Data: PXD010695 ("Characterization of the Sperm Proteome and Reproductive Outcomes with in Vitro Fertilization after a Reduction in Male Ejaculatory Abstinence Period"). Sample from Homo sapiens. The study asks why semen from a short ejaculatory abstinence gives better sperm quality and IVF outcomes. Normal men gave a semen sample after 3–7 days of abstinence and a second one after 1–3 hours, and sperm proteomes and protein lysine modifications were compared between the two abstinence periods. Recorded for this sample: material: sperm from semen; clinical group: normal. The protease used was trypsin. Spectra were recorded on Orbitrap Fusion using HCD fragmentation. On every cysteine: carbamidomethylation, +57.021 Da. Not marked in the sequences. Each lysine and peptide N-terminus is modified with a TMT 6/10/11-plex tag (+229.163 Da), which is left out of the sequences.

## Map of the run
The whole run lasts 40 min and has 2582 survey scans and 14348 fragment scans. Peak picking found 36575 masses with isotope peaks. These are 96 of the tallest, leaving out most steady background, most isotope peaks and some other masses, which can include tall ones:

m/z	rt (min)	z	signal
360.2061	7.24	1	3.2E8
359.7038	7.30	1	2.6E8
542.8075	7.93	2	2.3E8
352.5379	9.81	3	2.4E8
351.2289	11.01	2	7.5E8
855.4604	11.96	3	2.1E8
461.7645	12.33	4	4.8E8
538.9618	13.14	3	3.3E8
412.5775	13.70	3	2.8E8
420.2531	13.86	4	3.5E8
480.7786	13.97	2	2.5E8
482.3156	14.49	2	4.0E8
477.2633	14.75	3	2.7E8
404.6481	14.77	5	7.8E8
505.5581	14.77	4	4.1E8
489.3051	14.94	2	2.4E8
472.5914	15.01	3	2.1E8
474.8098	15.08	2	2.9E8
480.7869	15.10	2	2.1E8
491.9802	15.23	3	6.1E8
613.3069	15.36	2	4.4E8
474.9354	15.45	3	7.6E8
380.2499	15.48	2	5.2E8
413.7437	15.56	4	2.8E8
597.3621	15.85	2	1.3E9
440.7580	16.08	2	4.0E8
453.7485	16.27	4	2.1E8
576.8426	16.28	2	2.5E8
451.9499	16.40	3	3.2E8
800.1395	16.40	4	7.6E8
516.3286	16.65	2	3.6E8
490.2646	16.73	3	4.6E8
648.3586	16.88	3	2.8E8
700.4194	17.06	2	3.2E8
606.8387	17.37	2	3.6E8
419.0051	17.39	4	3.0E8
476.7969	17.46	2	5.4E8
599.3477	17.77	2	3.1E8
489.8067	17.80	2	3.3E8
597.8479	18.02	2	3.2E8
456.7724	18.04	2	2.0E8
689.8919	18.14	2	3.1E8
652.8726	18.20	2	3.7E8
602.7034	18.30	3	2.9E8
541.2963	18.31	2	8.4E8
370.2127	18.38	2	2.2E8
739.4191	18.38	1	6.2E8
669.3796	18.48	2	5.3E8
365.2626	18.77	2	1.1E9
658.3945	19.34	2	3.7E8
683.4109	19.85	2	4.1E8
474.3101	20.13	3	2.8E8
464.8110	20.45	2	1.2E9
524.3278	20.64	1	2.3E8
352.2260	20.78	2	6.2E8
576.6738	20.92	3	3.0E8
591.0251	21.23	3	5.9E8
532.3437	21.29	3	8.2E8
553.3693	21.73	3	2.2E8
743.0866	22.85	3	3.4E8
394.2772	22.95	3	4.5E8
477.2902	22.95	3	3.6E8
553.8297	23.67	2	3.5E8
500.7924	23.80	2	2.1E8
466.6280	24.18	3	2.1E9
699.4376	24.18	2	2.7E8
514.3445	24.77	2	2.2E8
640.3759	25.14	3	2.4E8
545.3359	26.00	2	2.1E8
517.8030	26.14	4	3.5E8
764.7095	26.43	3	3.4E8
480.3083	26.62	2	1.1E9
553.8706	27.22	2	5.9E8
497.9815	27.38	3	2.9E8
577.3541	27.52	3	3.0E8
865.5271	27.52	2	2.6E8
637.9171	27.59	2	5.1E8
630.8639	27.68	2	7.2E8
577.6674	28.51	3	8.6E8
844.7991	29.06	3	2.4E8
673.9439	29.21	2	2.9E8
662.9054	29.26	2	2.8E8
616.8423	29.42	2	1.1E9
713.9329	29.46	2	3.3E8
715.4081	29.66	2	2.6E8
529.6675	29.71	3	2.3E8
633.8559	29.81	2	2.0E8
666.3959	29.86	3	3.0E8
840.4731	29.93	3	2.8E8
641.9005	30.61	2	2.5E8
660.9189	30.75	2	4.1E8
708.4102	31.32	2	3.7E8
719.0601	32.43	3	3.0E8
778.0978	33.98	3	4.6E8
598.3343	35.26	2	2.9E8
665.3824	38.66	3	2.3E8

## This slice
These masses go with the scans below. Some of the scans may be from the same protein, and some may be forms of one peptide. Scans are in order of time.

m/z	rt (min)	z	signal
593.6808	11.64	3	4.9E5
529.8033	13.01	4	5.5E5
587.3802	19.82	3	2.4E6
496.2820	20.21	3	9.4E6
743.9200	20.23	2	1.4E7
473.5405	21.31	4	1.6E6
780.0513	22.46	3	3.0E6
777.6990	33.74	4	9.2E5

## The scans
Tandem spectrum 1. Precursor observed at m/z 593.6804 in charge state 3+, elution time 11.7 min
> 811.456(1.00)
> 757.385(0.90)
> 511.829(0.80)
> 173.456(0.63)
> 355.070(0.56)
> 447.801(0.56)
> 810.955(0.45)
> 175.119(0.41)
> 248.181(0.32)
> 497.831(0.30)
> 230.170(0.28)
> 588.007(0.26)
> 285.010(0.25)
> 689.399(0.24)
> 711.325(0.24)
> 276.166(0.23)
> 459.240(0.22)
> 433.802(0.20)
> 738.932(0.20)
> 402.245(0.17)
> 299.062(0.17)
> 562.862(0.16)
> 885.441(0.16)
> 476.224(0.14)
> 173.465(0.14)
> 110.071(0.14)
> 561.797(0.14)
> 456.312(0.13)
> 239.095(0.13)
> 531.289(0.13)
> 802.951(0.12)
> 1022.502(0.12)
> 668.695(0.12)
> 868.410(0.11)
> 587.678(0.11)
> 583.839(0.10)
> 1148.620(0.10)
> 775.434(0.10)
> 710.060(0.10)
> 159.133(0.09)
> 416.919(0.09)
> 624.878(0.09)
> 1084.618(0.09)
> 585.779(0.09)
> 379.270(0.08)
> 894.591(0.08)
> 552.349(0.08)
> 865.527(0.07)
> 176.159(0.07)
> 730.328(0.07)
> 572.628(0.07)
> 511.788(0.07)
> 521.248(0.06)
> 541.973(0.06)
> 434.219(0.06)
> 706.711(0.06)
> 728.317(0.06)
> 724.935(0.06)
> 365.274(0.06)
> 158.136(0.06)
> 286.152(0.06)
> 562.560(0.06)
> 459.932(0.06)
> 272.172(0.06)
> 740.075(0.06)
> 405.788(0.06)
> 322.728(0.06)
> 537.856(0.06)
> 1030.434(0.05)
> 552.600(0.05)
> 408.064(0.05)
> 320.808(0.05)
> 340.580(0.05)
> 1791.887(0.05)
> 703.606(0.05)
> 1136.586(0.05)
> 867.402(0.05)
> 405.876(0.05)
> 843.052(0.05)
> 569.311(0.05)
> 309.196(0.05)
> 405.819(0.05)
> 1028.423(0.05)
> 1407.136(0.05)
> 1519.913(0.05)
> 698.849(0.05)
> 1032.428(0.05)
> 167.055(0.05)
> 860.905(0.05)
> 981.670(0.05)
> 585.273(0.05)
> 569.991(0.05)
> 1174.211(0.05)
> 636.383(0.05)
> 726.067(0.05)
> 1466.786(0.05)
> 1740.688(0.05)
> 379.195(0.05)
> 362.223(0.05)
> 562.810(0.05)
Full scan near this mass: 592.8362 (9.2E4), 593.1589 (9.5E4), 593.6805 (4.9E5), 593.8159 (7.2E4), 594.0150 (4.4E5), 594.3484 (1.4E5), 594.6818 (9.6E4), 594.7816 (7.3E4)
Explained peaks: 175.119 [y(1)], 402.245 [y(3)], 531.289 [y(4)], 757.385 [y(6)], 379.195 [y(6)²⁺], 885.441 [y(7)], 1022.502 [y(8)], 322.728 [b(2)²⁺], 379.270 [b(3)²⁺], 894.591 [b(4)], 447.801 [b(4)²⁺], 511.829 [b(5)²⁺], 624.878 [b(7)²⁺], 689.399 [b(8)²⁺], 738.932 [b(9)²⁺], 286.152 [y(2)-NH3], 868.410 [y(7)-NH3], 434.219 [y(7)-H2O²⁺], 587.678 [p-H2O³⁺], 588.007 [p-NH3³⁺], 110.071 [imm H], 230.170 [tag ion]
Suggested sequence: GKLHQPEEVQR
Posterior probability: 99%
Runners-up: nothing close
Source protein: Nucleoside diphosphate phosphatase ENTPD5 (ENTPD5, O75356)

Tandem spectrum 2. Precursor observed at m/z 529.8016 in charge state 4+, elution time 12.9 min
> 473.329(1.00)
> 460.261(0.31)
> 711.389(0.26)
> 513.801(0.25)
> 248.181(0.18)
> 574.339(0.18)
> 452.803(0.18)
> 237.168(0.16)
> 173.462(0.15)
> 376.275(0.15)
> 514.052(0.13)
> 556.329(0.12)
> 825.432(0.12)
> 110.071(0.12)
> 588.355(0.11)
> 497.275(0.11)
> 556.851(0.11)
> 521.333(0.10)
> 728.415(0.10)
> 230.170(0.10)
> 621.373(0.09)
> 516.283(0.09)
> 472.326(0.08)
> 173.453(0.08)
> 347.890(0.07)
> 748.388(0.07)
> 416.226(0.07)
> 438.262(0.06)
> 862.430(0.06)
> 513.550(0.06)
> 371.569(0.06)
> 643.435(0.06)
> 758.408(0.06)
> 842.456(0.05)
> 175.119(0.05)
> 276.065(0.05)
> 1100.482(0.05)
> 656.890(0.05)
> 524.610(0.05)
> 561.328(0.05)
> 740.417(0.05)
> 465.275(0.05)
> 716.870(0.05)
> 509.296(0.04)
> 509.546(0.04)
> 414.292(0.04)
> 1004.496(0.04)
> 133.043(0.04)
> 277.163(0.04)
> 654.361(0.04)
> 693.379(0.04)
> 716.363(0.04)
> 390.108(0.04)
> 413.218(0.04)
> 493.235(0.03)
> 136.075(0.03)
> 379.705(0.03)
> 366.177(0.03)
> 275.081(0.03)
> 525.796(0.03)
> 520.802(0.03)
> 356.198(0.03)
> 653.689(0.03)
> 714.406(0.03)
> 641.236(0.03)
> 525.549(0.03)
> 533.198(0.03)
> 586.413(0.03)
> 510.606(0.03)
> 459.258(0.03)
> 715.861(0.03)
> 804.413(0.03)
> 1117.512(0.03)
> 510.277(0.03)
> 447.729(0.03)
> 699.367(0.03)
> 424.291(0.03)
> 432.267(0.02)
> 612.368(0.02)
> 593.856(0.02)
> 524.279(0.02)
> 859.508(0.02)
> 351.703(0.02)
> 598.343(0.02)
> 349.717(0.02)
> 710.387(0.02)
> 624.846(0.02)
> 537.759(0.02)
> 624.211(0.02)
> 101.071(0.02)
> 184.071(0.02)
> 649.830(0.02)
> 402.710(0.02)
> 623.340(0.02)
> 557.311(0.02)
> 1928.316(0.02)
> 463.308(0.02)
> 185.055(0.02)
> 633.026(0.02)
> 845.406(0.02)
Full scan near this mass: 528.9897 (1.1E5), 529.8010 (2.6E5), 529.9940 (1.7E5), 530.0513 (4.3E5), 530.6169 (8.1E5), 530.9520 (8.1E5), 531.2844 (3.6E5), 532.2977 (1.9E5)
Explained peaks: 376.275 [y(1)], 424.291 [y(3)²⁺], 452.803 [y(4)²⁺], 521.333 [y(5)²⁺], 347.890 [y(5)³⁺], 556.851 [y(6)²⁺], 371.569 [y(6)³⁺], 621.373 [y(7)²⁺], 656.890 [y(8)²⁺], 438.262 [y(8)³⁺], 714.406 [y(9)²⁺], 414.292 [b(2)], 561.328 [b(3)], 804.413 [b(5)], 1004.496 [b(7)], 612.368 [y(7)-H2O²⁺], 740.417 [b(5)-CH4SO], 513.801 [p-CH4SO⁴⁺], 525.549 [p-NH3⁴⁺], 101.071 [imm Q], 110.071 [imm H], 230.170 [tag ion], 514.052 [p-CH4SO⁴⁺ iso1], 525.796 [p-NH3⁴⁺ iso1]
Suggested sequence: ALM[Oxidation]QDAEAHGNKK
Posterior probability: 99%
Runners-up: nothing close
Source protein: EF-hand calcium-binding domain-containing protein 5 (EFCAB5, A4FU69)

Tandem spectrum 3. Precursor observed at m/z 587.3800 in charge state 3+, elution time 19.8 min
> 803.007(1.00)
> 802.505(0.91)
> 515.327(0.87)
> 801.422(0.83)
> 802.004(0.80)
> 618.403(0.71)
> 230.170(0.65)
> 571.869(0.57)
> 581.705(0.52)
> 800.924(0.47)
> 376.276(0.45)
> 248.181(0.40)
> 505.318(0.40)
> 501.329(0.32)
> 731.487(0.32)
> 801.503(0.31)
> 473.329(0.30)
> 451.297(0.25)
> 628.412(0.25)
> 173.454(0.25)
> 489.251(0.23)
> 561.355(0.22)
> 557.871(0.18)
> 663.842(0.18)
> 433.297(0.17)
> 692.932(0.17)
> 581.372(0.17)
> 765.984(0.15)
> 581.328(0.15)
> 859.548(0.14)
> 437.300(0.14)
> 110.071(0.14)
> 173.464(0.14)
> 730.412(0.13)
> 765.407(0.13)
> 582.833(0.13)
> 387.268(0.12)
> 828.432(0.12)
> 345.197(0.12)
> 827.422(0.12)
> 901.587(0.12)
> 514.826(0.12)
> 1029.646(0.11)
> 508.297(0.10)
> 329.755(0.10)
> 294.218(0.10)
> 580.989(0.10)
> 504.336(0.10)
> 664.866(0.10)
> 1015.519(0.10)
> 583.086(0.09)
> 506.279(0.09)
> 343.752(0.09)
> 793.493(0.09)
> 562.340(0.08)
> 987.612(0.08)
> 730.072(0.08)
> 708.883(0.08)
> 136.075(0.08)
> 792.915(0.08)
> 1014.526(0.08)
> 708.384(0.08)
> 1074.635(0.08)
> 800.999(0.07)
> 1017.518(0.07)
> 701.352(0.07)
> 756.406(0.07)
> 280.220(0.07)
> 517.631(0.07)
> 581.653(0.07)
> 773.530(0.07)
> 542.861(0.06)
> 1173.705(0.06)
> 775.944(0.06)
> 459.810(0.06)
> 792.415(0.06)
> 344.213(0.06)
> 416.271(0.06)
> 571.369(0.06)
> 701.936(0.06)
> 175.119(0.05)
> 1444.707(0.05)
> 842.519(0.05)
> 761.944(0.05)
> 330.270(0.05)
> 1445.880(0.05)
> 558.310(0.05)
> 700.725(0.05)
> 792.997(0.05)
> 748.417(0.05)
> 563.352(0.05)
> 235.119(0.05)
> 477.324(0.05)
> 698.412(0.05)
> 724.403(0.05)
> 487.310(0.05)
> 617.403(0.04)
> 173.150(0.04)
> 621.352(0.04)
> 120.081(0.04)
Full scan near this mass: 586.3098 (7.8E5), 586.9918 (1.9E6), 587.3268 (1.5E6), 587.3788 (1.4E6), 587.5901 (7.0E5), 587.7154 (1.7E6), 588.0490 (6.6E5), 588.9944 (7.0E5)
Explained peaks: 376.276 [y(1)], 505.318 [y(2)], 618.403 [y(3)], 731.487 [y(4)], 859.548 [y(5)], 987.612 [y(6)], 1074.635 [y(7)], 1173.705 [y(8)], 294.218 [b(1)²⁺], 343.752 [b(2)²⁺], 773.530 [b(3)], 387.268 [b(3)²⁺], 901.587 [b(4)], 451.297 [b(4)²⁺], 1029.646 [b(5)], 515.327 [b(5)²⁺], 571.869 [b(6)²⁺], 628.412 [b(7)²⁺], 692.932 [b(8)²⁺], 487.310 [y(2)-H2O], 842.519 [y(5)-NH3], 563.352 [b(6)-NH3²⁺], 581.372 [p-H2O³⁺], 581.705 [p-NH3³⁺], 230.170 [tag ion]
Suggested sequence: KVSQQILEK
Posterior probability: 99%
Runners-up: nothing close
Source protein: Complex I assembly factor ACAD9, mitochondrial (ACAD9, Q9H845)

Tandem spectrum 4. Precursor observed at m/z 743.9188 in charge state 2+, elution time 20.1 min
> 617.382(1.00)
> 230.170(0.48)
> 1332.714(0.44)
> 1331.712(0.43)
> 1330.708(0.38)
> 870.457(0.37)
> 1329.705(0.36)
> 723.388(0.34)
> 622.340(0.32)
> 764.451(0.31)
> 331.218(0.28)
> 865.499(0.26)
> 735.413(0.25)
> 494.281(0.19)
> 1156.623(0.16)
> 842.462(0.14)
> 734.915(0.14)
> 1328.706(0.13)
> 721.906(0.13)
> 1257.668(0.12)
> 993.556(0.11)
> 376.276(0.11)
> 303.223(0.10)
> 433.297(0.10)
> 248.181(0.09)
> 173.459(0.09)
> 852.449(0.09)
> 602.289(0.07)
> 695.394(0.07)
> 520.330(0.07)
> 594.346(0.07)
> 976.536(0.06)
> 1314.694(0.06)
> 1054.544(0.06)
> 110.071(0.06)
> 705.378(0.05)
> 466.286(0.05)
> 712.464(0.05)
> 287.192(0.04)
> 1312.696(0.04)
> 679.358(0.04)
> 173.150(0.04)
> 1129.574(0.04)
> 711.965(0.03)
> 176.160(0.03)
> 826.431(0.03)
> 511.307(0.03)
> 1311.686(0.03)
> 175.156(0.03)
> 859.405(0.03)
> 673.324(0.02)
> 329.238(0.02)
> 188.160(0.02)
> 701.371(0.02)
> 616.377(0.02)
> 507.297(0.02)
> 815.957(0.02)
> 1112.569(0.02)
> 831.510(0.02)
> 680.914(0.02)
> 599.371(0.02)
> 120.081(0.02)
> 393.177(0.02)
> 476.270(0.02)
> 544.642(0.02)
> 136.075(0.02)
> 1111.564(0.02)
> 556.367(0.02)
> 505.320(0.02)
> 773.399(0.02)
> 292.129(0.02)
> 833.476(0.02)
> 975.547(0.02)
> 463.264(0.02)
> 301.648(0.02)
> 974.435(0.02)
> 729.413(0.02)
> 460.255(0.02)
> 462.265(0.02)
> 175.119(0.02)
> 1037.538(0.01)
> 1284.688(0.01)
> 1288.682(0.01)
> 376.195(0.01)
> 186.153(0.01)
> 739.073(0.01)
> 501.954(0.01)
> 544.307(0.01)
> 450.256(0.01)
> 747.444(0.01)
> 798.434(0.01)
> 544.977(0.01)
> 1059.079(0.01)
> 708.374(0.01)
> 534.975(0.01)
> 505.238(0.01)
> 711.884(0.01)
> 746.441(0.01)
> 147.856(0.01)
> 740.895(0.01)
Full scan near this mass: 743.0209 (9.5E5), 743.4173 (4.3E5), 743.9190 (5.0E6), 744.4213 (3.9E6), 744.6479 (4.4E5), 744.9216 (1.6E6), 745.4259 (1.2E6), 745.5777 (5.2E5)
Explained peaks: 376.276 [y(1)], 433.297 [y(2)], 520.330 [y(3)], 617.382 [y(4)], 764.451 [y(5)], 865.499 [y(6)], 993.556 [y(7)], 1156.623 [y(8)], 331.218 [b(1)], 494.281 [b(2)], 622.340 [b(3)], 723.388 [b(4)], 870.457 [b(5)], 1054.544 [b(7)], 1111.564 [b(8)], 599.371 [y(4)-H2O], 746.441 [y(5)-H2O], 975.547 [y(7)-H2O], 976.536 [y(7)-NH3], 476.270 [b(2)-H2O], 705.378 [b(4)-H2O], 852.449 [b(5)-H2O], 303.223 [a(1)], 466.286 [a(2)], 594.346 [a(3)], 695.394 [a(4)], 842.462 [a(5)], 734.915 [p-H2O²⁺], 735.413 [p-NH3²⁺], 292.129 [YQ internal], 393.177 [YQT internal], 120.081 [imm F], 136.075 [imm Y], 230.170 [tag ion], 1112.569 [b(8) iso1]
Suggested sequence: TYQTFPSGK
Posterior probability: 99%
Runners-up: nothing close
Source protein: Ciliary microtubule inner protein 2C (CIMIP2C, A6NJV1)

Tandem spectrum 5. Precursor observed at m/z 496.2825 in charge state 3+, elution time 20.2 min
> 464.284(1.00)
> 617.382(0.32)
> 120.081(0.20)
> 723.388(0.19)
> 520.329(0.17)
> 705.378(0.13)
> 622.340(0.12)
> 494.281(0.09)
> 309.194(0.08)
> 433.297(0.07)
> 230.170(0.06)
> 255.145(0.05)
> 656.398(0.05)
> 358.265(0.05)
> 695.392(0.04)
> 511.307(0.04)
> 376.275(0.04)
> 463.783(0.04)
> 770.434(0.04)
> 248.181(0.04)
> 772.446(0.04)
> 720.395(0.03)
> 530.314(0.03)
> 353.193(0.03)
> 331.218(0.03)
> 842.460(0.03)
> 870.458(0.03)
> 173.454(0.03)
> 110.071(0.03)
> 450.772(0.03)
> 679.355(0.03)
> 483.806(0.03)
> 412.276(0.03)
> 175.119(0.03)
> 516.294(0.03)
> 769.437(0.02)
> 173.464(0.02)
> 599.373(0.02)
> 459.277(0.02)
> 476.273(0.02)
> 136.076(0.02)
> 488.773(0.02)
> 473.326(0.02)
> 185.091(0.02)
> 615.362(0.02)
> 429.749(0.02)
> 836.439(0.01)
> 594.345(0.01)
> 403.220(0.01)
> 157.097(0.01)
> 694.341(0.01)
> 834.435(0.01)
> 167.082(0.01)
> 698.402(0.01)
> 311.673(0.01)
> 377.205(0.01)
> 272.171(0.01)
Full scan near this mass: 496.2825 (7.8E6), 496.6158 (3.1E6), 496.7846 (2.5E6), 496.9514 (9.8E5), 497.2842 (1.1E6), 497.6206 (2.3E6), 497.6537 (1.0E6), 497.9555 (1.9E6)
Same neutral mass as scan 4, in a different charge state and at about the same time. Shared peaks include that scan's b(2), b(3), b(4), b(5), y(1), y(2), y(3) and y(4).
Explained peaks: 376.275 [y(1)], 433.297 [y(2)], 520.329 [y(3)], 617.382 [y(4)], 309.194 [y(4)²⁺], 331.218 [b(1)], 494.281 [b(2)], 622.340 [b(3)], 723.388 [b(4)], 870.458 [b(5)], 358.265 [y(1)-H2O], 599.373 [y(4)-H2O], 488.773 [y(7)-NH3²⁺], 476.273 [b(2)-H2O], 705.378 [b(4)-H2O], 594.345 [a(3)], 695.392 [a(4)], 842.460 [a(5)], 157.097 [PS-CO internal], 167.082 [PS-H2O internal], 185.091 [PS internal], 120.081 [imm F], 136.076 [imm Y], 230.170 [tag ion]
Suggested sequence: TYQTFPSGK
Posterior probability: 99%
Runners-up: nothing close
Source protein: Ciliary microtubule inner protein 2C (CIMIP2C, A6NJV1)

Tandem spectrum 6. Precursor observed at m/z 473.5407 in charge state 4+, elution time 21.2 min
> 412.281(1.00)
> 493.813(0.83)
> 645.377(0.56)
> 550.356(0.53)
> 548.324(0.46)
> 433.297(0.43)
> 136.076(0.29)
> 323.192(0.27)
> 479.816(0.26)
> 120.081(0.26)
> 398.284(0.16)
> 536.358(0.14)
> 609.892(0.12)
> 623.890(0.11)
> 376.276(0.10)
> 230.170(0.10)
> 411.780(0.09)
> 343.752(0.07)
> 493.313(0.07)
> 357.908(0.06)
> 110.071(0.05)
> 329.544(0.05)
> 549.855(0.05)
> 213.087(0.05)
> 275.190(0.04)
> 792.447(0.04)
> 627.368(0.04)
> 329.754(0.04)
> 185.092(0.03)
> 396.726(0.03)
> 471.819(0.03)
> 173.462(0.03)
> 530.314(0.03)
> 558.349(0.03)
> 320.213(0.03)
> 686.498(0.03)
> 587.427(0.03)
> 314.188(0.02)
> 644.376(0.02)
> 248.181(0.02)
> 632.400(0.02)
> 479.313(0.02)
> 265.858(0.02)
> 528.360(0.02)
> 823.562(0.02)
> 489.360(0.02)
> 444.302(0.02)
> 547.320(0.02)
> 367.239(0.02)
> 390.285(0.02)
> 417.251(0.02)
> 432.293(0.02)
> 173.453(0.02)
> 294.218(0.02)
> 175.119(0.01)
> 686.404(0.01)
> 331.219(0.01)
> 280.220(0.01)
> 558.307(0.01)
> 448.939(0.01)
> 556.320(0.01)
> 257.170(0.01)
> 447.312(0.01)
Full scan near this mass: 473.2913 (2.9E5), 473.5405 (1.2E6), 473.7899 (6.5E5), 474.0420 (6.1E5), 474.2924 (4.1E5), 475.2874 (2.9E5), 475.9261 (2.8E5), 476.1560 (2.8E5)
Explained peaks: 376.276 [y(1)], 433.297 [y(2)], 548.324 [y(3)], 645.377 [y(4)], 323.192 [y(4)²⁺], 792.447 [y(5)], 396.726 [y(5)²⁺], 587.427 [b(1)], 294.218 [b(1)²⁺], 686.498 [b(2)], 343.752 [b(2)²⁺], 823.562 [b(3)], 412.281 [b(3)²⁺], 275.190 [b(3)³⁺], 493.813 [b(4)²⁺], 329.544 [b(4)³⁺], 550.356 [b(5)²⁺], 367.239 [b(5)³⁺], 623.890 [b(6)²⁺], 530.314 [y(3)-H2O], 627.368 [y(4)-H2O], 314.188 [y(4)-H2O²⁺], 185.092 [PD-CO internal], 213.087 [PD internal], 110.071 [imm H], 120.081 [imm F], 136.076 [imm Y], 230.170 [tag ion]
Suggested sequence: KVHYLFPDGK
Posterior probability: 99%
Runners-up: nothing close
Source protein: Protein DPCD (DPCD, Q9BVM2)

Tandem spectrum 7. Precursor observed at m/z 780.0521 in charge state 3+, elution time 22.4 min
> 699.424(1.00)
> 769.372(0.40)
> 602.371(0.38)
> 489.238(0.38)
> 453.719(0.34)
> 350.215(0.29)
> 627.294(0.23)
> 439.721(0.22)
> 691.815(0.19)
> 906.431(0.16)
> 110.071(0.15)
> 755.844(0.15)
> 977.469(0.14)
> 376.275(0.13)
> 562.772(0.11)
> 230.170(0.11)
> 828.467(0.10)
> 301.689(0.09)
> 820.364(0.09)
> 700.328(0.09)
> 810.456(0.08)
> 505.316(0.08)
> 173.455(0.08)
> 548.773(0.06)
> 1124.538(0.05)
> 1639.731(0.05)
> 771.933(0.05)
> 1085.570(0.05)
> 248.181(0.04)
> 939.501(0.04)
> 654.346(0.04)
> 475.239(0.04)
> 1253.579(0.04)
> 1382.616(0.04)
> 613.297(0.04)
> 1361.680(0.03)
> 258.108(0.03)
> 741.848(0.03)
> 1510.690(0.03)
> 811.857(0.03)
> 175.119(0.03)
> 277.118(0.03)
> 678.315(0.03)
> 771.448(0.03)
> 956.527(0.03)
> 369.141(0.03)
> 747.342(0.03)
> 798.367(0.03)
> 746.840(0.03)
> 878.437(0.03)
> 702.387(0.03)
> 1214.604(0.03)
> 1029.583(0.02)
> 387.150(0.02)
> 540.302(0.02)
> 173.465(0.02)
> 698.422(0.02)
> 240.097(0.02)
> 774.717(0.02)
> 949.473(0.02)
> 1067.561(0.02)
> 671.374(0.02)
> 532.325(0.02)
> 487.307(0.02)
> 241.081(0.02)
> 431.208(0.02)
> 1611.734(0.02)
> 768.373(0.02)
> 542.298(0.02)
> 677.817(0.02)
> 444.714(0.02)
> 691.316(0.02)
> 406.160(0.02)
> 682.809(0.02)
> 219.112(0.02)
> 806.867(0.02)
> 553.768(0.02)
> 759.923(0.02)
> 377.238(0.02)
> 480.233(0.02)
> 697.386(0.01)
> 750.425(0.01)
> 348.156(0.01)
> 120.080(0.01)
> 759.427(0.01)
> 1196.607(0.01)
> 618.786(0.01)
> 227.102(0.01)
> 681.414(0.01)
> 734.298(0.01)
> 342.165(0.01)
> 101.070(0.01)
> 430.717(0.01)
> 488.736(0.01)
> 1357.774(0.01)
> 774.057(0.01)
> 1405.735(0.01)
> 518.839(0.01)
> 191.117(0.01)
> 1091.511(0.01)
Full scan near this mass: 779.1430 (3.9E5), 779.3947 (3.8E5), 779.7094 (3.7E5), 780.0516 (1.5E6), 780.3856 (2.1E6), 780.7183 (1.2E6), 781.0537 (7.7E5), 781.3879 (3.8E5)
Explained peaks: 376.275 [y(1)], 505.316 [y(2)], 602.371 [y(3)], 301.689 [y(3)²⁺], 699.424 [y(4)], 350.215 [y(4)²⁺], 828.467 [y(5)], 956.527 [y(6)], 1085.570 [y(7)], 1214.604 [y(8)], 1361.680 [y(9)], 377.238 [b(1)], 540.302 [b(2)], 654.346 [b(3)], 691.316 [b(9)²⁺], 487.307 [y(2)-H2O], 681.414 [y(4)-H2O], 810.456 [y(5)-H2O], 939.501 [y(6)-NH3], 1067.561 [y(7)-H2O], 1196.607 [y(8)-H2O], 444.714 [b(5)-NH3²⁺], 480.233 [b(6)-NH3²⁺], 553.768 [b(7)-NH3²⁺], 682.809 [b(9)-NH3²⁺], 746.840 [b(10)-NH3²⁺], 191.117 [AF-CO internal], 219.112 [AF internal], 227.102 [EP internal], 240.097 [EQ-H2O internal], 258.108 [EQ internal], 277.118 [FE internal], 348.156 [AFE internal], 369.141 [EEQ-H2O internal], 387.150 [EEQ internal], 406.160 [FEE internal], 101.070 [imm Q], 110.071 [imm H], 120.080 [imm F], 230.170 [tag ion], 691.815 [b(9)²⁺ iso1], 747.342 [b(10)-NH3²⁺ iso1]
Suggested sequence: FYNNHAFEEQEPPEK isolated at M+1
Posterior probability: 90%
Runners-up: nothing close

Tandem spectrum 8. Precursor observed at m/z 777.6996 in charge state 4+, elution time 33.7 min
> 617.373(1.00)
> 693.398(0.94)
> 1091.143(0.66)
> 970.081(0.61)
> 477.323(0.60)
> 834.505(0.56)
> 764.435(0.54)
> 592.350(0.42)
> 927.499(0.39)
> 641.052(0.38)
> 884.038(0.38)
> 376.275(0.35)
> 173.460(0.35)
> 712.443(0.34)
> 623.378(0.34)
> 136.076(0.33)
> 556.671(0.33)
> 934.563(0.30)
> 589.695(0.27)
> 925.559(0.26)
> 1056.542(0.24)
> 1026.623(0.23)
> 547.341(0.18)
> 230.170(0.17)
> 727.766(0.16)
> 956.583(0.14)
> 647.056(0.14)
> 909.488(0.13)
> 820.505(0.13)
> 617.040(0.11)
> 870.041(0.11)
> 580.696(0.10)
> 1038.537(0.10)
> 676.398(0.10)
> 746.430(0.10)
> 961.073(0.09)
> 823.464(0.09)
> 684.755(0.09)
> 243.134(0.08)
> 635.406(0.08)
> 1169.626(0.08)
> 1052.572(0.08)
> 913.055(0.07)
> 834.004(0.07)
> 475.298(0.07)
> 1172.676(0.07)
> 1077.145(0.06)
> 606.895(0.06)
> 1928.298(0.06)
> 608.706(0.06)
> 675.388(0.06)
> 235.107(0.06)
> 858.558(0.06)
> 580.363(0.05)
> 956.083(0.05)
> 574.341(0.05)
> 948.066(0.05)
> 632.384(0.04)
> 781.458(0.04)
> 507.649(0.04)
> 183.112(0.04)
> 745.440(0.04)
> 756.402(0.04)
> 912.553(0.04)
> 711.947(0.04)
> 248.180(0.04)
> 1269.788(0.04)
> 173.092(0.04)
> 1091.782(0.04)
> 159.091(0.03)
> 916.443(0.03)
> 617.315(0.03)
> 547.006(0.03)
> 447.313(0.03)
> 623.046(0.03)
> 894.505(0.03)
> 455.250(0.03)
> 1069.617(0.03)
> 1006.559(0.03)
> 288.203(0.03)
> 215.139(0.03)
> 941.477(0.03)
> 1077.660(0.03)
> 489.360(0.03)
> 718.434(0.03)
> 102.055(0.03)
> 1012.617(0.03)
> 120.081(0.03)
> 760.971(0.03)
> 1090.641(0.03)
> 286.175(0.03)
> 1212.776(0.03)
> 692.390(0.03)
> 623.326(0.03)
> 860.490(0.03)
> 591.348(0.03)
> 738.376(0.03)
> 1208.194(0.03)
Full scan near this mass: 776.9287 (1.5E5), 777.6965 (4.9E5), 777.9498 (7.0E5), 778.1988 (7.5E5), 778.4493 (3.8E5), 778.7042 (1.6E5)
Explained peaks: 376.275 [y(1)], 477.323 [y(2)], 592.350 [y(3)], 693.398 [y(4)], 764.435 [y(5)], 927.499 [y(6)], 1056.542 [y(7)], 1169.626 [y(8)], 858.558 [b(3)], 1212.776 [b(7)], 606.895 [b(7)²⁺], 635.406 [b(8)²⁺], 712.443 [b(10)²⁺], 475.298 [b(10)³⁺], 760.971 [b(11)²⁺], 507.649 [b(11)³⁺], 834.505 [b(12)²⁺], 556.671 [b(12)³⁺], 884.038 [b(13)²⁺], 589.695 [b(13)³⁺], 934.563 [b(14)²⁺], 623.378 [b(14)³⁺], 970.081 [b(15)²⁺], 647.056 [b(15)³⁺], 1026.623 [b(16)²⁺], 684.755 [b(16)³⁺], 1091.143 [b(17)²⁺], 727.766 [b(17)³⁺], 1172.676 [b(18)²⁺], 1208.194 [b(19)²⁺], 574.341 [y(3)-H2O], 675.388 [y(4)-H2O], 746.430 [y(5)-H2O], 909.488 [y(6)-H2O], 455.250 [y(6)-H2O²⁺], 1038.537 [y(7)-H2O], 925.559 [b(14)-H2O²⁺], 961.073 [b(15)-H2O²⁺], 173.092 [TA internal], 215.139 [LE-CO internal], 235.107 [YA internal], 243.134 [LE internal], 286.175 [TAL internal], 102.055 [imm E], 120.081 [imm F], 136.076 [imm Y], 230.170 [tag ion]
Suggested sequence: RKDGLALGPGPFVTALEYATDTK
Posterior probability: 99%
Runners-up: nothing close
Source protein: Haloacid dehalogenase-like hydrolase domain-containing protein 2 (HDHD2, Q9H0R4)

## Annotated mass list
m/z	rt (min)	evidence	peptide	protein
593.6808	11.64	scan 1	GKLHQPEEVQR	ENTPD5
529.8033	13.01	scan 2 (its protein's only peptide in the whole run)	ALM[Oxidation]QDAEAHGNKK	EFCAB5 (rests on one peptide)
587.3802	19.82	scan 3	KVSQQILEK	ACAD9
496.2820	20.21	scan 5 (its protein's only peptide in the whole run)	TYQTFPSGK	CIMIP2C (rests on one peptide)
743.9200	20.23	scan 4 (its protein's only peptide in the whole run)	TYQTFPSGK	CIMIP2C (rests on one peptide)
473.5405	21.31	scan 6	KVHYLFPDGK	DPCD
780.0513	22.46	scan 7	FYNNHAFEEQEPPEK isolated at M+1	-
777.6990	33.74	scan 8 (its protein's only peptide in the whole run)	RKDGLALGPGPFVTALEYATDTK	HDHD2 (rests on one peptide)